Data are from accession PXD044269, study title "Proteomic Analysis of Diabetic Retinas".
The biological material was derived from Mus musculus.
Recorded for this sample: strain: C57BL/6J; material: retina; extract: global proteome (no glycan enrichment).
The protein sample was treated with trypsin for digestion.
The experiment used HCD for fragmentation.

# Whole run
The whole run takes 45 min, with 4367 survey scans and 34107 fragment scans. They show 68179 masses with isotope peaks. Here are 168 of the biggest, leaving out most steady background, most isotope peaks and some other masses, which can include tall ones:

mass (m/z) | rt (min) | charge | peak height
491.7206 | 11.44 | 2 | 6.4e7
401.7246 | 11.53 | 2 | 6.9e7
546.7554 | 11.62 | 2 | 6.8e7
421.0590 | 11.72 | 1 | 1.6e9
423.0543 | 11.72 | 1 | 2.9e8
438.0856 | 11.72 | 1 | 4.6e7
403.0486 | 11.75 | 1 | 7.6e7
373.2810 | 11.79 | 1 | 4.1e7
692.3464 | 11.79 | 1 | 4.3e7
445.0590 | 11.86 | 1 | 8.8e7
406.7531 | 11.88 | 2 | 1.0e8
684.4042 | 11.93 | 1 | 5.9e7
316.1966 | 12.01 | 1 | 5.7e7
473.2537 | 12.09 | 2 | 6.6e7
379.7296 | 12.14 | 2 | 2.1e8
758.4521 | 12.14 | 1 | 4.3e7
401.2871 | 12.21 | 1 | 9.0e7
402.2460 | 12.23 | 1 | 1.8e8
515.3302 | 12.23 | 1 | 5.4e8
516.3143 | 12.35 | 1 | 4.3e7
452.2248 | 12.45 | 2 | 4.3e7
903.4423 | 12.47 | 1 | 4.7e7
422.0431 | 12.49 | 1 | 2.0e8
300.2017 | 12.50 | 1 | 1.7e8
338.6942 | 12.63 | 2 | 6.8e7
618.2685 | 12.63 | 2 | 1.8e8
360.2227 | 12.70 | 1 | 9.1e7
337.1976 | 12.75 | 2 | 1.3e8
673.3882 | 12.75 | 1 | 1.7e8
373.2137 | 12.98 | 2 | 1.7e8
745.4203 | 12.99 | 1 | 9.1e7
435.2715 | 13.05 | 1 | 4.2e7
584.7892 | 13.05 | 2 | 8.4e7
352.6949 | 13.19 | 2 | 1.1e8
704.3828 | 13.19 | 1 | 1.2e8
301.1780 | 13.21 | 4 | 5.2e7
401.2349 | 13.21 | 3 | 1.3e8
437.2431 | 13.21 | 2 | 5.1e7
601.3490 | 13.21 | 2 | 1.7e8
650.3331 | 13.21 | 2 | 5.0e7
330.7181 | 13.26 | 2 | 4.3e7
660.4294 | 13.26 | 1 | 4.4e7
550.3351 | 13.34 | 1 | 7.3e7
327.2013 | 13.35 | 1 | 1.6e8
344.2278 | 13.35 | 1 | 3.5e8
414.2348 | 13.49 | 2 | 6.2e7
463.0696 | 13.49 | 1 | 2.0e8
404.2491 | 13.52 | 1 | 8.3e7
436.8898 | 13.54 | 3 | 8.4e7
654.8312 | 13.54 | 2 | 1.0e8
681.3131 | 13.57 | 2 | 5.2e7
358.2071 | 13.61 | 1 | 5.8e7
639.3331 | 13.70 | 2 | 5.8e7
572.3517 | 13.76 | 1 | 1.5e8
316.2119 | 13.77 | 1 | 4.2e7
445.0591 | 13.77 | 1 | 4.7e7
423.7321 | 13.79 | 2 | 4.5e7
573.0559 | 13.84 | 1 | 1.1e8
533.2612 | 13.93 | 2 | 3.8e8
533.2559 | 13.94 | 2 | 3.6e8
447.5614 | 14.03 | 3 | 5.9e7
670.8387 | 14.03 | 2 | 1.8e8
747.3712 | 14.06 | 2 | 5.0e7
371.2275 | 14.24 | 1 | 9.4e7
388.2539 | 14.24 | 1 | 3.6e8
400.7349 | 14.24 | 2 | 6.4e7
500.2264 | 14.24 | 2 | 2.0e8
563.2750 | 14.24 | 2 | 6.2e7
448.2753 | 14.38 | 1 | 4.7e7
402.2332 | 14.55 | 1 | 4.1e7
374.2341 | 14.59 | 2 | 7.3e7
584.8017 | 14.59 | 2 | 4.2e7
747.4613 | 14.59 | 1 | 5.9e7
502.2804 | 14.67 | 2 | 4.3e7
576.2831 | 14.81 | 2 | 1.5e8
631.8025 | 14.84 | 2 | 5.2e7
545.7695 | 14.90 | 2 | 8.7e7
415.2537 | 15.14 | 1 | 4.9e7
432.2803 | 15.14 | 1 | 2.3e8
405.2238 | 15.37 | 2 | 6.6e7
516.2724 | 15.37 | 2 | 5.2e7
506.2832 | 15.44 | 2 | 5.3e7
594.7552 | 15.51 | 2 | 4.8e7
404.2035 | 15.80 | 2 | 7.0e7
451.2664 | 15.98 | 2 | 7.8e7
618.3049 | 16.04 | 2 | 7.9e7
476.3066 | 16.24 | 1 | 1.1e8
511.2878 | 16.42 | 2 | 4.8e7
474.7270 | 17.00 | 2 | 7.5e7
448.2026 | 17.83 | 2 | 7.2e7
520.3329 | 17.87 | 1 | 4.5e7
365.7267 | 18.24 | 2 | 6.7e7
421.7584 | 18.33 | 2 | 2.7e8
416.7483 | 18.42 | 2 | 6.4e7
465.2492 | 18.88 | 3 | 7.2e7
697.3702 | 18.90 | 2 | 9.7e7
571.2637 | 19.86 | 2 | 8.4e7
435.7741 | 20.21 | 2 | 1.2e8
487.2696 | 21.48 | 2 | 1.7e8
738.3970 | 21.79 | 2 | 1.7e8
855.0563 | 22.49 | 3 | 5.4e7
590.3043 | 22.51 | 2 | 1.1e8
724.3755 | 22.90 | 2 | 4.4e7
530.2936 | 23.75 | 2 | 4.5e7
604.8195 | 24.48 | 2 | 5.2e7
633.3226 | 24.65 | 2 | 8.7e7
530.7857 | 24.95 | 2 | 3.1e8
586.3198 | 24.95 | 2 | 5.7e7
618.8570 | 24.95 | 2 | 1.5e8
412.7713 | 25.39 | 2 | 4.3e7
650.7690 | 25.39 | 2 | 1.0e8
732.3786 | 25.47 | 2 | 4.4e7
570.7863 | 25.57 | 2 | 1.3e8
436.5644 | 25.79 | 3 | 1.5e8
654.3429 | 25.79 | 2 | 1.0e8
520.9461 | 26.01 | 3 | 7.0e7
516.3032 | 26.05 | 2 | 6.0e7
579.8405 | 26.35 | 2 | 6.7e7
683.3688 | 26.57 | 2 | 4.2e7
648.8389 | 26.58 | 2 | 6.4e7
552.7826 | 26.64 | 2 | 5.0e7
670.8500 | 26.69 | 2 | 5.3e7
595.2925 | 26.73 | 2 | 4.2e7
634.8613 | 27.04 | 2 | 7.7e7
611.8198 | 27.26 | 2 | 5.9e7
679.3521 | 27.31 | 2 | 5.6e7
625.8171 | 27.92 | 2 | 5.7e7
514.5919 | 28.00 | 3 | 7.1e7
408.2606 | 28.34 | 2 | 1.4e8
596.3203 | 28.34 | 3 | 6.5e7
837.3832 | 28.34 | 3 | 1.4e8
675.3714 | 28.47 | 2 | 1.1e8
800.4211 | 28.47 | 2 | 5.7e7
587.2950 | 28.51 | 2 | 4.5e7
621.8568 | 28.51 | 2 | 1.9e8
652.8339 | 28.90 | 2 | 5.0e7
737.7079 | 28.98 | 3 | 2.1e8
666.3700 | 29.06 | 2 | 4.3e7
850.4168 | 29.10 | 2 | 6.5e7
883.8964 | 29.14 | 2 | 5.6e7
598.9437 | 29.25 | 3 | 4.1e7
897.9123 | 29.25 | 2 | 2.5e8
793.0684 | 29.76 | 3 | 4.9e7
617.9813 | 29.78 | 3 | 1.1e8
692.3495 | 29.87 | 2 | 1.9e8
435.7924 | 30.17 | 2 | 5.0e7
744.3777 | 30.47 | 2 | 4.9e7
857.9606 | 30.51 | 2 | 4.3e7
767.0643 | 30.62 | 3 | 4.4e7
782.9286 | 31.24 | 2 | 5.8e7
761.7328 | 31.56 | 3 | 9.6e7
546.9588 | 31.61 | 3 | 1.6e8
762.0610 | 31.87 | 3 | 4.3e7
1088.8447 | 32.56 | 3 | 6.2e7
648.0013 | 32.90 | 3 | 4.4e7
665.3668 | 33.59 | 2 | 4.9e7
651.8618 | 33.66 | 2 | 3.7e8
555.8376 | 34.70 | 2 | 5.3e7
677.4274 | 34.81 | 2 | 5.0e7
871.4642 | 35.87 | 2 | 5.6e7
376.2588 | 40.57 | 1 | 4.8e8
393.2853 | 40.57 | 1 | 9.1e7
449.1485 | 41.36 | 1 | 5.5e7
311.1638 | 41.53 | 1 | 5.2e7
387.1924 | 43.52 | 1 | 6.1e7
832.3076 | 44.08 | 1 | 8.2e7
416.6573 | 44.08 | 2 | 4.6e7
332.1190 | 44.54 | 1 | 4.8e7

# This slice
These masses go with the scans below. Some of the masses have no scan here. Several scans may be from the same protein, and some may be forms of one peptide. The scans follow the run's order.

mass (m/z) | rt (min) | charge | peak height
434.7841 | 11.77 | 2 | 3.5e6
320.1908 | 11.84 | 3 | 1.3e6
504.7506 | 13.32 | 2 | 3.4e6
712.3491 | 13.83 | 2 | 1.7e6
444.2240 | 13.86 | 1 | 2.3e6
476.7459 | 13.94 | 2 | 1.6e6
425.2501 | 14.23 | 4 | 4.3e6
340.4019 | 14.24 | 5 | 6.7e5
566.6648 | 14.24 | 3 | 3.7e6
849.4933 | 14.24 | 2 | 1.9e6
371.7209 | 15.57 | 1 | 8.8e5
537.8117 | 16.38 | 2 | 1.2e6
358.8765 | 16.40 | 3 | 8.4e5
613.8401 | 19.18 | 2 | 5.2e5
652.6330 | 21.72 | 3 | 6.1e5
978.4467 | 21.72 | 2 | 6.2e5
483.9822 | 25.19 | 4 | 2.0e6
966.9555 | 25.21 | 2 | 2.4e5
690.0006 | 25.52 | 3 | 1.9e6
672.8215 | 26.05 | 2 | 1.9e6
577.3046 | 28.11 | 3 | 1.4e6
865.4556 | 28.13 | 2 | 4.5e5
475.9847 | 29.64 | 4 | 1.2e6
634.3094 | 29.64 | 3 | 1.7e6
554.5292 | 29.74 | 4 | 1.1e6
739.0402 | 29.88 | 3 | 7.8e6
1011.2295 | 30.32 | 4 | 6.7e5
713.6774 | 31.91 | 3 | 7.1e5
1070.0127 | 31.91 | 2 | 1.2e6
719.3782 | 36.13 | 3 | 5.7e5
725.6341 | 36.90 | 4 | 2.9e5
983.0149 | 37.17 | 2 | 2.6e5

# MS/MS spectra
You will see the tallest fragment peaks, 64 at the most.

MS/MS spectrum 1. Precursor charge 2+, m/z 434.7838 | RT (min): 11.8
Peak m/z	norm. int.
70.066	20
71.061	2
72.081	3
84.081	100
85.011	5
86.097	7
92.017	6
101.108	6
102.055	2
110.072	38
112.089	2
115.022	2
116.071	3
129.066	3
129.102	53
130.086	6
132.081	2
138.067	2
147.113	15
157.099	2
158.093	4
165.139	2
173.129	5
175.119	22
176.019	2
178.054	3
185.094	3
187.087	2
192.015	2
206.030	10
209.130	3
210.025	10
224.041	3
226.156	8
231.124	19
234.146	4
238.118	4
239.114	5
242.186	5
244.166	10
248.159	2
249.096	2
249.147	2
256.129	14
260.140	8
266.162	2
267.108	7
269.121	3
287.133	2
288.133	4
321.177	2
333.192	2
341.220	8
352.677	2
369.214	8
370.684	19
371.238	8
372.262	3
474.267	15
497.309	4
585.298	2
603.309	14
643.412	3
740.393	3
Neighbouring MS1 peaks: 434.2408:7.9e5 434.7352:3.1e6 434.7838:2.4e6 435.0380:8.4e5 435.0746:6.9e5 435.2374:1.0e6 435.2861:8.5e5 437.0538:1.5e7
Assignment: KPSALKPK
Probability correct: 0.95
Other contenders: n/a
Annotation: 70.07 imm. P; 84.08 imm. K-NH3; 86.10 imm. L/I; 101.11 a1; 129.10 y1-H2O; 130.09 y1-NH3; 147.11 y1; 209.13 b2-NH3; 226.16 b2; 244.17 y2; 372.26 y3; 497.31 b5; 643.41 y6

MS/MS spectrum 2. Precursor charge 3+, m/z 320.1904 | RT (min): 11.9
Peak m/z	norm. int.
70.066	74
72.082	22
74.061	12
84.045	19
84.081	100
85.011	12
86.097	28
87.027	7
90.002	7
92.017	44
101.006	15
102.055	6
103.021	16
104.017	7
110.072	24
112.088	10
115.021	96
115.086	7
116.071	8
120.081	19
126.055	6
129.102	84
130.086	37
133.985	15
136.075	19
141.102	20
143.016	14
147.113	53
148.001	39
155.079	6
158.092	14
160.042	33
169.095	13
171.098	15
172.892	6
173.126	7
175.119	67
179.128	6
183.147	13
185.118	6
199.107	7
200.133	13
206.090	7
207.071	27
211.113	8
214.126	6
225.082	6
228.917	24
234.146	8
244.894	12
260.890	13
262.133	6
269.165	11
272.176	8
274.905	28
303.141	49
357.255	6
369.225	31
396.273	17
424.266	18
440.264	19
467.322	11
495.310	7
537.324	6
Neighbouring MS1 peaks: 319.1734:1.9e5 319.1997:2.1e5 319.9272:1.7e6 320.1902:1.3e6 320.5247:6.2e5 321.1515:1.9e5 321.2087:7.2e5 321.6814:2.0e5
Assignment: KEDKTPLK
Probability correct: 0.40
Other contenders: something unlisted [0.60]
Annotation: 70.07 imm. P; 74.06 y1++; 84.05 imm. E-H2O; 84.08 imm. K-NH3; 86.10 imm. L/I; 102.06 imm. E; 129.10 y1-H2O; 130.09 y1-NH3; 147.11 y1; 179.13 y3++; 357.26 y3

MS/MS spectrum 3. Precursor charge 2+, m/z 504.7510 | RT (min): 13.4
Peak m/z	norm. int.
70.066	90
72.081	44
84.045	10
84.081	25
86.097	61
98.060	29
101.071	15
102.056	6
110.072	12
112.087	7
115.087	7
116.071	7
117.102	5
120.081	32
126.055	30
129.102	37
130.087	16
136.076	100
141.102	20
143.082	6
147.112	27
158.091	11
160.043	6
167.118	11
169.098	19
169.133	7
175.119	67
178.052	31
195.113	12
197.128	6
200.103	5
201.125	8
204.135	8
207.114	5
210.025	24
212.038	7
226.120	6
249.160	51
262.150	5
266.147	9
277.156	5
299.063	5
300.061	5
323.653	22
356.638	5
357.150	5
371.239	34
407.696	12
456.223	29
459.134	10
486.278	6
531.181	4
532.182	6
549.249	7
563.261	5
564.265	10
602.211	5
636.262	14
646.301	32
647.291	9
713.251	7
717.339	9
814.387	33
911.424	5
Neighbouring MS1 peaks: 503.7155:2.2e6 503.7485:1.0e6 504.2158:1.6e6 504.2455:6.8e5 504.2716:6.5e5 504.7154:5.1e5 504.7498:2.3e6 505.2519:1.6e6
Assignment: PPPAPMQDR
Probability correct: 0.99
Other contenders: n/a
Annotation: 70.07 imm. P; 84.05 imm. Q-NH3; 101.07 imm. Q; 112.09 imm. R-NH3; 158.09 y1-NH3; 167.12 a2; 175.12 y1; 195.11 b2; 266.15 internal PPA; 323.65 y5++; 407.70 y7++; 456.22 y8++; 549.25 y4; 646.30 y5; 717.34 y6; 814.39 y7; 911.42 y8

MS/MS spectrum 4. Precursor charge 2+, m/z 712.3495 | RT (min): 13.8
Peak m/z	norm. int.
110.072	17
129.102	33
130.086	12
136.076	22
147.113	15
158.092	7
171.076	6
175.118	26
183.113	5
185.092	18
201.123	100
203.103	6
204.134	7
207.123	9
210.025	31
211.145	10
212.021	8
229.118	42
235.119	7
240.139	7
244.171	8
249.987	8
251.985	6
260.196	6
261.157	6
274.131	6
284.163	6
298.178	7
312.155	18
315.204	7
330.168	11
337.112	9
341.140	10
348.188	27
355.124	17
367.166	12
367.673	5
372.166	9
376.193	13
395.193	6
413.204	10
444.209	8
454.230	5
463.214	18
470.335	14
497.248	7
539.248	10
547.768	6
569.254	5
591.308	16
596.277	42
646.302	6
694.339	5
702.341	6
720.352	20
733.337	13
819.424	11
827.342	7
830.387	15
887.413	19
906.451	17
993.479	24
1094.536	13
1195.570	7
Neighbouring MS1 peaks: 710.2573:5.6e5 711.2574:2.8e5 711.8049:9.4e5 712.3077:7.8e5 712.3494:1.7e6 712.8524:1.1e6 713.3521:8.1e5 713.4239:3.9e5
Assignment: DLTTSSVEKDSGGK
Probability correct: 0.99
Other contenders: n/a
Annotation: 129.10 y1-H2O; 130.09 y1-NH3; 147.11 y1; 185.09 internal TT-H2O; 201.12 a2; 203.10 internal TT; 204.13 y2; 229.12 b2; 261.16 y3; 312.16 b3-H2O; 330.17 b3; 348.19 y4; 413.20 b4-H2O; 463.21 y5; 497.25 y10++; 539.25 y11-NH3++; 547.77 y11++; 591.31 y6; 702.34 y7-H2O; 720.35 y7; 819.42 y8; 906.45 y9; 993.48 y10; 1094.54 y11; 1195.57 y12

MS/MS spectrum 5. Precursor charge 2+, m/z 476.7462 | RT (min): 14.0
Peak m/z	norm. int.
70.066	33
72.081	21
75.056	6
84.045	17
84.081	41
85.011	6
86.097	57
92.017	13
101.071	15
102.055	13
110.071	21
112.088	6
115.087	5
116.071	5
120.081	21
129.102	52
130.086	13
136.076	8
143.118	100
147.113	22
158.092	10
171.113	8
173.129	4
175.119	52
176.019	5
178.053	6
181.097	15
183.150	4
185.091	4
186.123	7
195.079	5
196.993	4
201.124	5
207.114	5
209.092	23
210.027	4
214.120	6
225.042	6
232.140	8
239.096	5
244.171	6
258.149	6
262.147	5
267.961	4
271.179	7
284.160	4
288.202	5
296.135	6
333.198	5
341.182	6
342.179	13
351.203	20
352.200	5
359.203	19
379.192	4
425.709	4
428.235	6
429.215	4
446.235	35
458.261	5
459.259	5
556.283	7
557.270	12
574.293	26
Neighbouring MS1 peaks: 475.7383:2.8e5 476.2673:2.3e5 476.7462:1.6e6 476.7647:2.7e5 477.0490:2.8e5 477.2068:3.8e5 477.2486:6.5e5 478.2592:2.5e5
Assignment: [Gln->pyro-Glu]-QPGIQSPSR
Probability correct: 0.99
Other contenders: n/a
Annotation: 70.07 imm. P; 84.05 a1; 86.10 imm. L/I; 101.07 imm. Q; 112.09 imm. R-NH3; 158.09 y1-NH3; 175.12 y1; 181.10 a2; 209.09 b2; 342.18 y3-NH3; 359.20 y3; 446.24 y4; 556.28 y5-H2O; 557.27 y5-NH3; 574.29 y5

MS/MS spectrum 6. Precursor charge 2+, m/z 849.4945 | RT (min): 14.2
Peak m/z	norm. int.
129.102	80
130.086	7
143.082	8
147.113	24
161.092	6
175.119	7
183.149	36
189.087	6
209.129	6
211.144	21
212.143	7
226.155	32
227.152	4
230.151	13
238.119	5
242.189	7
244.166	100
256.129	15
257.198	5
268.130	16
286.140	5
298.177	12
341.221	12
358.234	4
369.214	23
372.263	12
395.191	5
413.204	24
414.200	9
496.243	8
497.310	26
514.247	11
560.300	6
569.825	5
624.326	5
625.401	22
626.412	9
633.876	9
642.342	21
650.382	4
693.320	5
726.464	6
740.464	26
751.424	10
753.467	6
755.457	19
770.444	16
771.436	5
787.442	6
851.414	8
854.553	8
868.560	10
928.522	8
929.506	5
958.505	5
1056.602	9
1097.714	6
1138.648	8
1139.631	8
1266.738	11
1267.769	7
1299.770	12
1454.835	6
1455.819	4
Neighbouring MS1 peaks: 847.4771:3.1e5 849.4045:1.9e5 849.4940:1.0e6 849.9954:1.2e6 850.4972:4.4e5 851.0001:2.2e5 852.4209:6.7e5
Against scan 1, the neutral mass is about 829.42 Da heavier. Shared peaks include that scan's y1, y2 and y3.
Assignment: STPLSDTKKPSALKPK
Probability correct: 0.99
Other contenders: n/a
Annotation: 129.10 y1-H2O; 130.09 y1-NH3; 147.11 y1; 161.09 a2; 189.09 b2; 226.16 y2-H2O; 238.12 internal PSA-H2O; 244.17 y2; 256.13 internal PSA; 268.13 b3-H2O; 286.14 b3; 298.18 internal PLS; 369.21 internal PSAL; 372.26 y3; 413.20 internal PLSD; 497.31 internal PSALK; 625.40 y6-H2O; 642.34 internal PLSDTK; 650.38 y12++; 740.46 y7; 755.46 y14++; 868.56 y8; 958.51 b9; 1097.71 y10; 1299.77 y12; 1454.84 b14

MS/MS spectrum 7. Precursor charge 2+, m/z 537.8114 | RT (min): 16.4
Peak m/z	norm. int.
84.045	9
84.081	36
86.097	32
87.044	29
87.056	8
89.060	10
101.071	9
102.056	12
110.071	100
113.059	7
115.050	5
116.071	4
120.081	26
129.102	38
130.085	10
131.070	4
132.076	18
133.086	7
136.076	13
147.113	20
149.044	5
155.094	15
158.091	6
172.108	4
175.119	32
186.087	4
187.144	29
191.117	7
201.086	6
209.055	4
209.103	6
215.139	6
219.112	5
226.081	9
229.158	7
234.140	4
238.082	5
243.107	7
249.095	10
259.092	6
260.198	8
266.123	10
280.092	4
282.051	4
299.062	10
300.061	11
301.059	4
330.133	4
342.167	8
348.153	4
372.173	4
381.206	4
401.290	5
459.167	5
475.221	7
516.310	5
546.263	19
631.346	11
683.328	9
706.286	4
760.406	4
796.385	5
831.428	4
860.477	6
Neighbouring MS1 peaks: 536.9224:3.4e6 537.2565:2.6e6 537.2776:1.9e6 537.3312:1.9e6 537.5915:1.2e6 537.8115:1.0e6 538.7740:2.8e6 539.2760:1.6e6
Assignment: TLTKDDIIR
Probability correct: 0.99
Other contenders: n/a
Annotation: 84.08 imm. K-NH3; 86.10 imm. L/I; 158.09 y1-NH3; 175.12 y1; 187.14 a2; 215.14 b2; 401.29 y3; 516.31 y4; 631.35 y5; 860.48 y7

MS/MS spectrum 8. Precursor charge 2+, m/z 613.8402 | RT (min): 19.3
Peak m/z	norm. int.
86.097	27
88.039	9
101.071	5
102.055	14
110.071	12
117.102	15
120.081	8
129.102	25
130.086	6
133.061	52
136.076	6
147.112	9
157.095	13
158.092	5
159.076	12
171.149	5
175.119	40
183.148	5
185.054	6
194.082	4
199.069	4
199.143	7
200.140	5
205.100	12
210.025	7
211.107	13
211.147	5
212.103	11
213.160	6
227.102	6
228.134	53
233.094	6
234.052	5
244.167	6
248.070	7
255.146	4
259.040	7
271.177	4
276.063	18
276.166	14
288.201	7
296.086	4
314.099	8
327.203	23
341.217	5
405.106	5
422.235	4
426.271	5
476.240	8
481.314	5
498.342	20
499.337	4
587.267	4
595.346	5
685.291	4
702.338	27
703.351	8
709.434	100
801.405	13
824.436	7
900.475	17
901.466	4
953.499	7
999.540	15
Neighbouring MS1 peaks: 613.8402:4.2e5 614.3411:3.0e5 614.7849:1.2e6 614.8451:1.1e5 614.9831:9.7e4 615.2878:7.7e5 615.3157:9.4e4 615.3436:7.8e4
Assignment: VQVVVPEAETR
Probability correct: 0.99
Other contenders: n/a
Annotation: 101.07 imm. Q; 102.06 imm. E; 158.09 y1-NH3; 175.12 y1; 200.14 a2; 211.11 b2-NH3; 228.13 b2; 276.17 y2; 327.20 b3; 426.27 b4; 476.24 y4; 587.27 y5-H2O; 702.34 y6; 801.41 y7; 900.48 y8; 999.54 y9
Probably co-isolated: DC[Carbamidomethyl]EDPNPLIR, charge 2, m/z 614.79; its peaks: 276.06 b2; 288.20 y2; 405.11 b3; 498.34 y4; 709.43 y6; 953.50 y8

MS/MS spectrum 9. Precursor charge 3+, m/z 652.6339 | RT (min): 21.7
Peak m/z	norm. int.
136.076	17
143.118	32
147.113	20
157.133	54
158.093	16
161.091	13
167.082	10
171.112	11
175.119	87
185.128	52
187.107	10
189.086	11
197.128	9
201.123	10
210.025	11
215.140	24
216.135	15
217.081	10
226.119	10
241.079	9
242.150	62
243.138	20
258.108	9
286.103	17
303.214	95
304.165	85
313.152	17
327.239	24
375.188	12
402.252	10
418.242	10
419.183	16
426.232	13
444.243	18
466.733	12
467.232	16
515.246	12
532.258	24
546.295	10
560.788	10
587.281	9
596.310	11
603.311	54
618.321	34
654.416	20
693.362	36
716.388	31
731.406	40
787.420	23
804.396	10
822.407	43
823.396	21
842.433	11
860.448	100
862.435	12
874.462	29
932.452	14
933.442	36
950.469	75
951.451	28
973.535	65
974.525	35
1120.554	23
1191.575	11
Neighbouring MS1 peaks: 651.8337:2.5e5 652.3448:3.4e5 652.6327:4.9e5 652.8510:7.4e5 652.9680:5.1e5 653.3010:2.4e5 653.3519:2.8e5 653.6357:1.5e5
Assignment: TSDVETM[Oxidation]SSQSALALDER
Probability correct: 0.90
Other contenders: n/a
Annotation: 158.09 y1-NH3; 161.09 a2; 175.12 y1; 189.09 b2; 286.10 b3-H2O; 304.17 y2; 419.18 y3; 515.25 y4-NH3; 603.31 y5; 716.39 y6; 787.42 y7; 874.46 y8
Probably co-isolated: LAGIQEFQDKR, charge 2, m/z 652.85; its peaks: 185.13 b2; 242.15 b3; 303.21 y2; 418.24 y3; 546.30 y4; 693.36 y5; 822.41 y6; 950.47 y7

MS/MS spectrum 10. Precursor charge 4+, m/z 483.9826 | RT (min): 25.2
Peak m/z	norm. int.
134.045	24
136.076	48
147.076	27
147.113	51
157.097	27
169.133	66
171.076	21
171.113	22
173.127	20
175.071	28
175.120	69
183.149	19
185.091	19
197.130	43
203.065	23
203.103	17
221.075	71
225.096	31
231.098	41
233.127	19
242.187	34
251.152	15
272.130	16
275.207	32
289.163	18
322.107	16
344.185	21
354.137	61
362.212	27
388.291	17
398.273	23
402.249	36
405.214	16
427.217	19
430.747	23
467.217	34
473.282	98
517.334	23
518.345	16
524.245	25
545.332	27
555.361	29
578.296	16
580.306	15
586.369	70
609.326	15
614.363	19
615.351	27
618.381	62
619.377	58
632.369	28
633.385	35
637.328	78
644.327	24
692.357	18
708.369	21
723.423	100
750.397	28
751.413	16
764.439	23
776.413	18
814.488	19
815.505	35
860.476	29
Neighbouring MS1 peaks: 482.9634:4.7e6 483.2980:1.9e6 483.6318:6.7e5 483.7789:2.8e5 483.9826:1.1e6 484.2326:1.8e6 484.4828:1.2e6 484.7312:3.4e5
Assignment: SSM[Oxidation]LFDTM[Oxidation]QHHLALNR
Probability correct: 0.99
Other contenders: n/a
Annotation: 147.08 a2; 175.07 b2; 175.12 y1; 272.13 y2-NH3; 289.16 y2; 322.11 b3; 362.21 y6++; 402.25 y3; 430.75 y7++; 473.28 y4; 586.37 y5; 723.42 y6; 860.48 y7

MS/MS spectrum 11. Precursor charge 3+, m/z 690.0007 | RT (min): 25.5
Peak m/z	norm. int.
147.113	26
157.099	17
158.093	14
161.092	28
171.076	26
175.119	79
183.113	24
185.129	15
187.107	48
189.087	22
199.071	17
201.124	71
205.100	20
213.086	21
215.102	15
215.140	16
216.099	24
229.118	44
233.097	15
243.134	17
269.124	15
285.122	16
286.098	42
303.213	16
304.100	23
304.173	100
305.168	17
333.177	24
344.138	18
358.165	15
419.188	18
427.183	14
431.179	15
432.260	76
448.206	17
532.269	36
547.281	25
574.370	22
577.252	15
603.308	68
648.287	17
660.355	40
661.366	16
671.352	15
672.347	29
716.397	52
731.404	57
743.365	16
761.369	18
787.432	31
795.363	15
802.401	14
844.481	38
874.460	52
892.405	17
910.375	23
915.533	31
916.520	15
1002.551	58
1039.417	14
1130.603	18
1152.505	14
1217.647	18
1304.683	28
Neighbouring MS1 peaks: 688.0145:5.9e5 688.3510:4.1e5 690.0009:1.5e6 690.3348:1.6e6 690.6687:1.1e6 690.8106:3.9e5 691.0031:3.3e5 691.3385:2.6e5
Assignment: TSDVETMSSQSALALDERK
Probability correct: 0.99
Other contenders: n/a
Annotation: 147.11 y1; 161.09 a2; 171.08 b2-H2O; 189.09 b2; 286.10 b3-H2O; 303.21 y2; 431.18 internal SDVE; 432.26 y3; 547.28 y4; 660.36 y5; 731.40 y6; 844.48 y7; 915.53 y8; 1002.55 y9; 1130.60 y10; 1217.65 y11; 1304.68 y12

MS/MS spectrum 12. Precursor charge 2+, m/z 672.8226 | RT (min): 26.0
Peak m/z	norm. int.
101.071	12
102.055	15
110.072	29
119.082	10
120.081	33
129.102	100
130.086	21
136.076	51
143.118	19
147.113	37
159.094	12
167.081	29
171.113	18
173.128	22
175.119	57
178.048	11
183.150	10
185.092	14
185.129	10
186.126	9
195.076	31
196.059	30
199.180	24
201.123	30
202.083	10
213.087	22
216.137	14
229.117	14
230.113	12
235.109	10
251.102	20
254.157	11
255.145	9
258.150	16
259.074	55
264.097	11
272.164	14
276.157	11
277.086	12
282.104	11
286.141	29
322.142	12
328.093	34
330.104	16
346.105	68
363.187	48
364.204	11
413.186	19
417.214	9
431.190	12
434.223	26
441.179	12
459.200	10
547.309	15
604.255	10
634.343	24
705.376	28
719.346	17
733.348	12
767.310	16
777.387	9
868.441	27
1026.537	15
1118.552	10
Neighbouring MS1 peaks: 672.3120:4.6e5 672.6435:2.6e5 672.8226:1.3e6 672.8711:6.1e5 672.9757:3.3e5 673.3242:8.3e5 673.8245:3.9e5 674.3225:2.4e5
Assignment: EM[Oxidation]SLYASLASEK
Probability correct: 0.99
Other contenders: n/a
Annotation: 102.06 a1; 129.10 y1-H2O; 130.09 y1-NH3; 136.08 imm. Y; 147.11 y1; 213.09 b2-CH4SO; 258.15 y2-H2O; 259.07 b2-H2O; 276.16 y2; 277.09 b2; 322.14 internal YAS; 346.11 b3-H2O; 363.19 y3; 434.22 y4; 547.31 y5; 634.34 y6; 705.38 y7; 868.44 y8

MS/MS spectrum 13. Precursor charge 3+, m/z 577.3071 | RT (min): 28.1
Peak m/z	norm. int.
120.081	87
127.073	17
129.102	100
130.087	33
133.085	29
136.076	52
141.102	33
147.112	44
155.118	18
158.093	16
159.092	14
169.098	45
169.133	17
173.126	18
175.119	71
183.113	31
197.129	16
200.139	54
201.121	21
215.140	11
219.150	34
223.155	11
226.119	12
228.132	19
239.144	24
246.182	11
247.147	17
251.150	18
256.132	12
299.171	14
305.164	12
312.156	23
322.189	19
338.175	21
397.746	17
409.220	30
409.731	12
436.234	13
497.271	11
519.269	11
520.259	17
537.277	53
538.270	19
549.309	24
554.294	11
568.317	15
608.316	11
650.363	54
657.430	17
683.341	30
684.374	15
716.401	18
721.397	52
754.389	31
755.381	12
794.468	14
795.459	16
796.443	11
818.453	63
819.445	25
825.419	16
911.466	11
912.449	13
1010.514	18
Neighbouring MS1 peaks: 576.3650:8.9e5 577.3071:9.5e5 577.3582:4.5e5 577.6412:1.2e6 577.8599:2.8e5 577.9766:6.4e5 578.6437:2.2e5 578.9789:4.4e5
Assignment: KPVDWGAASPAIQSFR
Probability correct: 0.99
Other contenders: n/a
Annotation: 120.08 imm. F; 158.09 y1-NH3; 159.09 imm. W; 175.12 y1; 256.13 internal ASP; 305.16 y2-NH3; 312.16 internal PVD; 322.19 y2; 409.22 y3; 409.73 y7++; 497.27 internal PAIQS; 519.27 y4-H2O; 520.26 y4-NH3; 537.28 y4; 608.32 b5-H2O; 650.36 y5; 683.34 b6; 721.40 y6; 754.39 b7; 818.45 y7; 825.42 b8; 912.45 b9

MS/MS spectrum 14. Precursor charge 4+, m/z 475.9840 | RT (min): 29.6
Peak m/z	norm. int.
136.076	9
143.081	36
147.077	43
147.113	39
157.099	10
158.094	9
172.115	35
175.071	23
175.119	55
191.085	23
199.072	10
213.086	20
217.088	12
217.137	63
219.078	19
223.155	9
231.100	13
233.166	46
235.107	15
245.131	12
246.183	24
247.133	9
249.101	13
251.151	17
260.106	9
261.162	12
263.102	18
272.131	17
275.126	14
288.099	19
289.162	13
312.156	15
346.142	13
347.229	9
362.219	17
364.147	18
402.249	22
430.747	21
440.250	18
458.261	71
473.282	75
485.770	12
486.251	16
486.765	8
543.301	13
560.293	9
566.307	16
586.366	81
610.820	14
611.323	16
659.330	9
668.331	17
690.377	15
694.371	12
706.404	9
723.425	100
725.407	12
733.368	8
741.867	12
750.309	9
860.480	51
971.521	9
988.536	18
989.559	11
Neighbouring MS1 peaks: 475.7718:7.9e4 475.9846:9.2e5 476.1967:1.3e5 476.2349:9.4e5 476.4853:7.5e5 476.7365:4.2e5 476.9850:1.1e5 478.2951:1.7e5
Against scan 10, this peptide measures about 31.99 Da lighter. Shared peaks include that scan's y2, y3, y4, y5, y6, y6++, y7 and y7++.
Assignment: SSMLFDTMQHHLALNR
Probability correct: 0.99
Other contenders: n/a
Annotation: 147.08 a2; 158.09 y1-NH3; 175.07 b2; 175.12 y1; 191.09 internal SM-CO; 217.14 internal ML-CO; 219.08 internal SM; 223.16 internal HL-CO; 233.17 internal LF-CO; 235.11 internal FD-CO; 245.13 internal ML; 251.15 internal HL; 260.11 internal MQ; 261.16 internal LF; 263.10 internal FD; 275.13 internal HH; 288.10 b3-H2O; 289.16 y2; 346.14 internal FDT-H2O; 362.22 y6++; 364.15 internal FDT; 402.25 y3; 430.75 y7++; 473.28 y4; 560.29 y9++; 586.37 y5; 610.82 y10++; 611.32 y10++ M+1; 659.33 y11-H2O++; 668.33 y11++; 706.40 y6-NH3; 723.43 y6; 741.87 y12++; 860.48 y7; 971.52 y8-NH3; 988.54 y8

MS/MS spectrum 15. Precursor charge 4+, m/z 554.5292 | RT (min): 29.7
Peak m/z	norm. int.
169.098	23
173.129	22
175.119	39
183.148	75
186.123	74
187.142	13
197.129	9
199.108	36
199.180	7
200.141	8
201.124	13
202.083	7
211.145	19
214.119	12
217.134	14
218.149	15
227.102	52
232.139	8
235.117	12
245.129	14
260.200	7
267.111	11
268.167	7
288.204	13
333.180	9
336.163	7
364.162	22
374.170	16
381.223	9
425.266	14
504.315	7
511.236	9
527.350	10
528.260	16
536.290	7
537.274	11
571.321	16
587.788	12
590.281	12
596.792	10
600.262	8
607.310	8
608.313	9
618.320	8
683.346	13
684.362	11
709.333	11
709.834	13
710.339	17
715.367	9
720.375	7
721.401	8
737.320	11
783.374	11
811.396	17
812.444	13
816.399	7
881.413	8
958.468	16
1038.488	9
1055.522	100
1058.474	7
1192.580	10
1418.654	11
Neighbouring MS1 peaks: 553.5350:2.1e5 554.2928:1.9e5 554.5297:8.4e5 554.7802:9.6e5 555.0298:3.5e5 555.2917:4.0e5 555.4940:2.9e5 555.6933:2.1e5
Assignment: NVPLPEFPEHPFQEEHLR
Probability correct: 0.99
Other contenders: n/a
Annotation: 175.12 y1; 186.12 a2; 214.12 b2; 288.20 y2; 364.16 internal PEH; 374.17 internal PEF; 425.27 y3; 528.26 y8++; 536.29 y4-H2O; 537.27 y4-NH3; 587.79 y9-H2O++; 596.79 y9++; 600.26 internal PEFPE; 683.35 y5; 709.83 y11++; 710.34 y11++ M+1; 737.32 internal PEFPEH; 783.37 y12++; 811.40 y6; 958.47 y7; 1038.49 y8-NH3; 1055.52 y8; 1192.58 y9; 1418.65 y11

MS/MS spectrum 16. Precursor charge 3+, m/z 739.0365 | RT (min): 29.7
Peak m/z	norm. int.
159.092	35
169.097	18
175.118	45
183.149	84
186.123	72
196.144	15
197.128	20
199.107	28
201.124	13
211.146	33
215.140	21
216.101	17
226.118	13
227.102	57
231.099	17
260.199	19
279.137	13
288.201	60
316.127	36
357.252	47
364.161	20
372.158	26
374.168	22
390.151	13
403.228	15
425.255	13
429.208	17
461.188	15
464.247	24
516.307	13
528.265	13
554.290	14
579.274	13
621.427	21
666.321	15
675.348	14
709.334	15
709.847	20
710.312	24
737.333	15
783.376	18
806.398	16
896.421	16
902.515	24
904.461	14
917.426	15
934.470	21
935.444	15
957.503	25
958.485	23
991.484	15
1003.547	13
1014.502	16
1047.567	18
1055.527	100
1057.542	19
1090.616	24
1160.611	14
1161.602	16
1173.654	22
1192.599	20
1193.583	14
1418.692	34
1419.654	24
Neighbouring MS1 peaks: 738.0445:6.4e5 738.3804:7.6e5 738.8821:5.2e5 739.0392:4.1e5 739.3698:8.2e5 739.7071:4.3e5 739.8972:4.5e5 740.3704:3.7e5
The same neutral mass as scan 15, in a different charge state and at about the same time. Shared peaks include scan 15's y2, y3, y7, y8, y8++, y9, y11++ and y12++.
Assignment: NVPLPEFPEHPFQEEHLR
Probability correct: 0.99
Other contenders: n/a
Annotation: 175.12 y1; 186.12 a2; 288.20 y2; 364.16 internal PEH; 374.17 internal PEF; 425.26 y3; 528.27 y8++; 666.32 y5-NH3; 709.85 y11++; 783.38 y12++; 896.42 y14++; 958.49 y7; 1055.53 y8; 1192.60 y9; 1418.69 y11

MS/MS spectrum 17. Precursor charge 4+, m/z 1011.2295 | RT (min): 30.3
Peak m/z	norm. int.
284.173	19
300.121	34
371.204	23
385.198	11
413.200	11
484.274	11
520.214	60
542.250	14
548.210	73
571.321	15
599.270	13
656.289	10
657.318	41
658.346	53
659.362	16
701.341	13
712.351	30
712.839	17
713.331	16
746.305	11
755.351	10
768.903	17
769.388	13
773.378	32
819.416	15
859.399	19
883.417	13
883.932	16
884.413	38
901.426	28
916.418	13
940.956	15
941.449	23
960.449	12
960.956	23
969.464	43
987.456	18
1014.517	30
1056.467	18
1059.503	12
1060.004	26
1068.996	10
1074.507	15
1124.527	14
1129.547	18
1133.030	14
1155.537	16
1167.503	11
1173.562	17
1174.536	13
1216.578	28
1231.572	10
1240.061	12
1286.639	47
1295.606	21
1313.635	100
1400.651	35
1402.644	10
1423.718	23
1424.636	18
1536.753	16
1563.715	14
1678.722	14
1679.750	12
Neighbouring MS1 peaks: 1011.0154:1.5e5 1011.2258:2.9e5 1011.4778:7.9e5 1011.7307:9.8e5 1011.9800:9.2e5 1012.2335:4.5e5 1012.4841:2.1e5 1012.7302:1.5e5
Assignment: [Gln->pyro-Glu]-QSPDHPTLGASVLHITENGPTEVDYSPSDIQDSSLSHK
Probability correct: 0.99
Other contenders: n/a
Annotation: 284.17 y2; 300.12 internal SPD; 371.20 y3; 413.20 internal PSDI; 520.21 a5; 548.21 b5; 571.32 y5; 656.29 internal PSDIQD; 657.32 y12++; 658.35 y6; 712.35 b14++; 746.31 b7; 768.90 b15++; 773.38 y7; 819.42 b16++; 859.40 b8; 883.42 y8-H2O; 883.93 b17++; 884.41 y8-NH3; 901.43 y8; 916.42 b9; 940.96 b18++; 941.45 b18++ M+1; 960.45 b19-H2O++; 960.96 b19-NH3++; 969.46 b19++; 987.46 b10; 1014.52 y9; 1056.47 b11-H2O; 1059.50 b21-H2O++; 1060.00 b21-NH3++; 1124.53 b22-NH3++; 1129.55 y10; 1133.03 b22++; 1155.54 b12-H2O; 1173.56 b12; 1216.58 y11; 1231.57 b24-NH3++; 1286.64 b13; 1295.61 y12-H2O; 1313.64 y12; 1400.65 y13; 1423.72 b14; 1536.75 b15; 1563.72 y14; 1678.72 y15

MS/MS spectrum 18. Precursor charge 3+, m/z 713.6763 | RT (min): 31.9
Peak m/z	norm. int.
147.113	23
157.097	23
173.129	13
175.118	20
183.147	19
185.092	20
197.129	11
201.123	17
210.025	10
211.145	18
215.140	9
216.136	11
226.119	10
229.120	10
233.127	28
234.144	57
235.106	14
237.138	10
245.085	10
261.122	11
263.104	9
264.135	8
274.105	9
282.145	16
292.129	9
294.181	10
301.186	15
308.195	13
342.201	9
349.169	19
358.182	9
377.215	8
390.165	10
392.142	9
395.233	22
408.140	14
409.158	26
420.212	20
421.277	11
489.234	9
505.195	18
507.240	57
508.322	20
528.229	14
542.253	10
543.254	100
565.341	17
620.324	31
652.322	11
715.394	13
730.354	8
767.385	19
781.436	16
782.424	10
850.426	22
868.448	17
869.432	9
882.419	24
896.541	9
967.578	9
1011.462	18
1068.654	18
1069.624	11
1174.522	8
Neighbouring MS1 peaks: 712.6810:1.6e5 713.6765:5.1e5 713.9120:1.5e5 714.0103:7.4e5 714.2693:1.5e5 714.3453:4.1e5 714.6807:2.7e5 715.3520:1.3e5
Assignment: SPPLLGSESPYEDFLSADSK
Probability correct: 0.99
Other contenders: n/a
Annotation: 147.11 y1; 157.10 a2; 173.13 internal LS-CO; 183.15 internal PL-CO; 185.09 b2; 201.12 internal LS; 211.15 internal PL; 216.14 y2-H2O; 233.13 internal PY-CO; 234.14 y2; 235.11 internal DF-CO; 261.12 internal PY; 263.10 internal DF; 264.14 b3-H2O; 274.11 internal GSE; 282.15 b3; 308.20 internal PPL; 349.17 y3; 377.22 b4-H2O; 390.17 internal PYE; 392.14 internal EDF; 395.23 b4; 408.14 internal YED; 420.21 y4; 489.23 y5-H2O; 505.20 internal PYED; 507.24 y5; 508.32 b5; 565.34 b6; 620.32 y6; 767.39 y7; 850.43 b9-H2O; 868.45 b9; 882.42 y8; 1011.46 y9; 1174.52 y10

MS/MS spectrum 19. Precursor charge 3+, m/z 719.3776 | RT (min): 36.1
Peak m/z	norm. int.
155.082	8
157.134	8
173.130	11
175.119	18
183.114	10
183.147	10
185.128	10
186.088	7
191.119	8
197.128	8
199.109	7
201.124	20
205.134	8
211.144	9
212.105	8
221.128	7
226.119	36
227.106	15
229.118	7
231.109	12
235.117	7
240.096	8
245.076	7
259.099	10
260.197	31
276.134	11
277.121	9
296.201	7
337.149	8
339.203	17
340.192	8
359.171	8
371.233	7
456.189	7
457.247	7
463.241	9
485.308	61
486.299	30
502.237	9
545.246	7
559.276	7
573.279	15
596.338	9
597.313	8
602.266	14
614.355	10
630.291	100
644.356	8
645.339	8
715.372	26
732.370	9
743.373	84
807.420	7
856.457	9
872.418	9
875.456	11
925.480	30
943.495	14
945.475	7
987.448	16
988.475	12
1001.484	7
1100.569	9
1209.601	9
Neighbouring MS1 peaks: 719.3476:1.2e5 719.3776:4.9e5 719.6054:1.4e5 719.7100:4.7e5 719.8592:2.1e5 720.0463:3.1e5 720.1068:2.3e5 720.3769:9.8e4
Assignment: M[Oxidation]IT[Dehydrated]SAAGIISLLDEEEPQLK
Probability correct: 0.50
Other contenders: M[Oxidation]ITS[Dehydrated]AAGIISLLDEEEPQLK [0.35]; something unlisted [0.15]
Too few site-determining ions to place the modification firmly.
Annotation for the leading candidate: 173.13 internal IS-CO; 183.11 internal IS-H2O; 197.13 b2-CH4SO; 201.12 internal IS; 226.12 internal PQ; 229.12 internal LD; 245.08 internal DE; 260.20 y2; 339.20 internal PQL; 371.23 y3-NH3; 485.31 y4; 502.24 b5; 573.28 b6; 596.34 y5-H2O; 597.31 y5-NH3; 614.36 y5; 630.29 b7; 743.37 b8; 856.46 b9; 925.48 b10-H2O; 943.50 b10; 987.45 y8

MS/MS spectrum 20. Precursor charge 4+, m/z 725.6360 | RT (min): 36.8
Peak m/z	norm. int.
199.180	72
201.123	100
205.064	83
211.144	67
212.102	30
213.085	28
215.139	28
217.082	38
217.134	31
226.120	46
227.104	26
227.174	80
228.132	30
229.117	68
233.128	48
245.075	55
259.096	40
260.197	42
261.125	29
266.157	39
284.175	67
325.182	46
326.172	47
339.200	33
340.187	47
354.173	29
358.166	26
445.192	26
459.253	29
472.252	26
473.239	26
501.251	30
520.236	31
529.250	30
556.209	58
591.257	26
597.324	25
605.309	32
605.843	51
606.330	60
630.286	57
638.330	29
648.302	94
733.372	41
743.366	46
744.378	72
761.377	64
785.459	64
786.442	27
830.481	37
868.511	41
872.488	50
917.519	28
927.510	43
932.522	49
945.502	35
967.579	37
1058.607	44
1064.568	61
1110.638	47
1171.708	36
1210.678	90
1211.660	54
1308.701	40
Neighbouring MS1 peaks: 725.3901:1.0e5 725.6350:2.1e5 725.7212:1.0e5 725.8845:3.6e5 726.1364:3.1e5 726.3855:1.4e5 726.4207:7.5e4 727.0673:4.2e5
Assignment: M[Oxidation]ITSAAGIISLLDEEEPQLKEFALHK
Probability correct: 0.90
Other contenders: n/a
Annotation: 233.13 a2; 261.13 b2; 266.16 y2-H2O; 284.18 y2; 339.20 internal PQL; 520.24 b5; 597.32 y10-NH3++; 605.84 y10++; 630.29 b7-H2O; 648.30 b7; 743.37 b8-H2O; 761.38 b8; 872.49 y7; 967.58 y8-H2O; 1210.68 y10

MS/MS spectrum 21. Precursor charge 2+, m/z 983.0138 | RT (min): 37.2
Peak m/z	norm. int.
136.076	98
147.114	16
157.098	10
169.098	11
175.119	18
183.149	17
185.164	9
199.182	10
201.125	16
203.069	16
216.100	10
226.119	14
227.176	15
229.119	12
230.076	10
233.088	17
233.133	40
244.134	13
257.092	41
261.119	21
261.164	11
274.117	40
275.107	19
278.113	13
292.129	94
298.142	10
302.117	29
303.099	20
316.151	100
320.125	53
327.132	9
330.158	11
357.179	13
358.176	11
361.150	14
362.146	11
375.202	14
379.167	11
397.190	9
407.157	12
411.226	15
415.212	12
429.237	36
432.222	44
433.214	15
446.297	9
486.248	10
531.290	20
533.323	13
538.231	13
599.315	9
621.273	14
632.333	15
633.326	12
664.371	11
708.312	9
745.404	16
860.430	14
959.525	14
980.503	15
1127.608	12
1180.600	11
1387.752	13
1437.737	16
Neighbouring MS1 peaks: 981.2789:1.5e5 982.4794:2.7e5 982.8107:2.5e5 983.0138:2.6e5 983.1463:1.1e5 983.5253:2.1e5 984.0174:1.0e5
Assignment: SDLLVAADSITNTMSSLVK
Probability correct: 0.99
Other contenders: n/a
Annotation: 147.11 y1; 203.07 b2; 298.14 b3-H2O; 316.15 b3; 411.23 b4-H2O; 429.24 b4; 446.30 y4; 533.32 y5; 664.37 y6; 980.50 y9; 1437.74 y14

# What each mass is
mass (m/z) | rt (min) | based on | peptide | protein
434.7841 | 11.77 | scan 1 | KPSALKPK | Map1b
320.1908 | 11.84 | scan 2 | KEDKTPLK (only a guess) | Map1b, if the peptide is right
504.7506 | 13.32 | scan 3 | PPPAPMQDR | Map1b
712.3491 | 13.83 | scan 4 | DLTTSSVEKDSGGK | Map1b
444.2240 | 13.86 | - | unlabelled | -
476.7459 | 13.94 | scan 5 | [Gln->pyro-Glu]-QPGIQSPSR | Map1b
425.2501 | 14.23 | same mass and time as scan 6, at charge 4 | STPLSDTKKPSALKPK | Map1b
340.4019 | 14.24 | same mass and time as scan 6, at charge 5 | STPLSDTKKPSALKPK | Map1b
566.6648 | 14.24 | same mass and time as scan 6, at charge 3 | STPLSDTKKPSALKPK | Map1b
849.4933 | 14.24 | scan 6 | STPLSDTKKPSALKPK | Map1b
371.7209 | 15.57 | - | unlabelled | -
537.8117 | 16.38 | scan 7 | TLTKDDIIR | Ide
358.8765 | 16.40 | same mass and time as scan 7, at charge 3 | TLTKDDIIR | Ide
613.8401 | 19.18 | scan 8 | VQVVVPEAETR | Nomo1
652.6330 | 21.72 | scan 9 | TSDVETM[Oxidation]SSQSALALDER | Map1b
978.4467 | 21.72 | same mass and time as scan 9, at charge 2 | TSDVETM[Oxidation]SSQSALALDER | Map1b
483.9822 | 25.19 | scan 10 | SSM[Oxidation]LFDTM[Oxidation]QHHLALNR | Map1b
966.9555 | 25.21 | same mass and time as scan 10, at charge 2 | SSM[Oxidation]LFDTM[Oxidation]QHHLALNR | Map1b
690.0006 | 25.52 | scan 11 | TSDVETMSSQSALALDERK | Map1b
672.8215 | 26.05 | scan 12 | EM[Oxidation]SLYASLASEK | Map1b
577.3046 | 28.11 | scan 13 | KPVDWGAASPAIQSFR | Crygs
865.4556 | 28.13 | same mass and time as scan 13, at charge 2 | KPVDWGAASPAIQSFR | Crygs
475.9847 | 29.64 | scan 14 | SSMLFDTMQHHLALNR | Map1b
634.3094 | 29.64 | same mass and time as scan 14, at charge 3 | SSMLFDTMQHHLALNR | Map1b
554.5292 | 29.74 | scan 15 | NVPLPEFPEHPFQEEHLR | Ide
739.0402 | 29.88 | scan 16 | NVPLPEFPEHPFQEEHLR | Ide
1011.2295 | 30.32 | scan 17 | [Gln->pyro-Glu]-QSPDHPTLGASVLHITENGPTEVDYSPSDIQDSSLSHK | Map1b
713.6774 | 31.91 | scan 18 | SPPLLGSESPYEDFLSADSK | Map1b
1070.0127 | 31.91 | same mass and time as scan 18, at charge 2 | SPPLLGSESPYEDFLSADSK | Map1b
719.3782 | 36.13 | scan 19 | M[Oxidation]IT[Dehydrated]SAAGIISLLDEEEPQLK (site uncertain) | Psmd1
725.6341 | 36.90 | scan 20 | M[Oxidation]ITSAAGIISLLDEEEPQLKEFALHK | Psmd1
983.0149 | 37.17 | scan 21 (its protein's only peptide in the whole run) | SDLLVAADSITNTMSSLVK | Dtna (rests on one peptide)

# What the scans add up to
- Scans 1, 3, 4, 5, 6, 9, 10, 11, 12, 14, 17 and 18: 11 peptides of Microtubule-associated protein 1B (Map1b, P14873). These scans cover residues 740-755, 1068-1076, 1395-1414, 1473-1491, 1661-1698, 1754-1765, 1830-1859 and 2196-2204 of its 2464 residues. Scan 2 may belong here too.
- Scans 7, 15 and 16: 2 peptides of Insulin-degrading enzyme (Ide, Q9JHR7). These scans cover residues 282-299 and 930-938 of its 1019 residues.
- Scans 19 and 20: 2 peptides of 26S proteasome non-ATPase regulatory subunit 1 (Psmd1, Q3TXS7). These scans cover residues 1-26 of its 953 residues.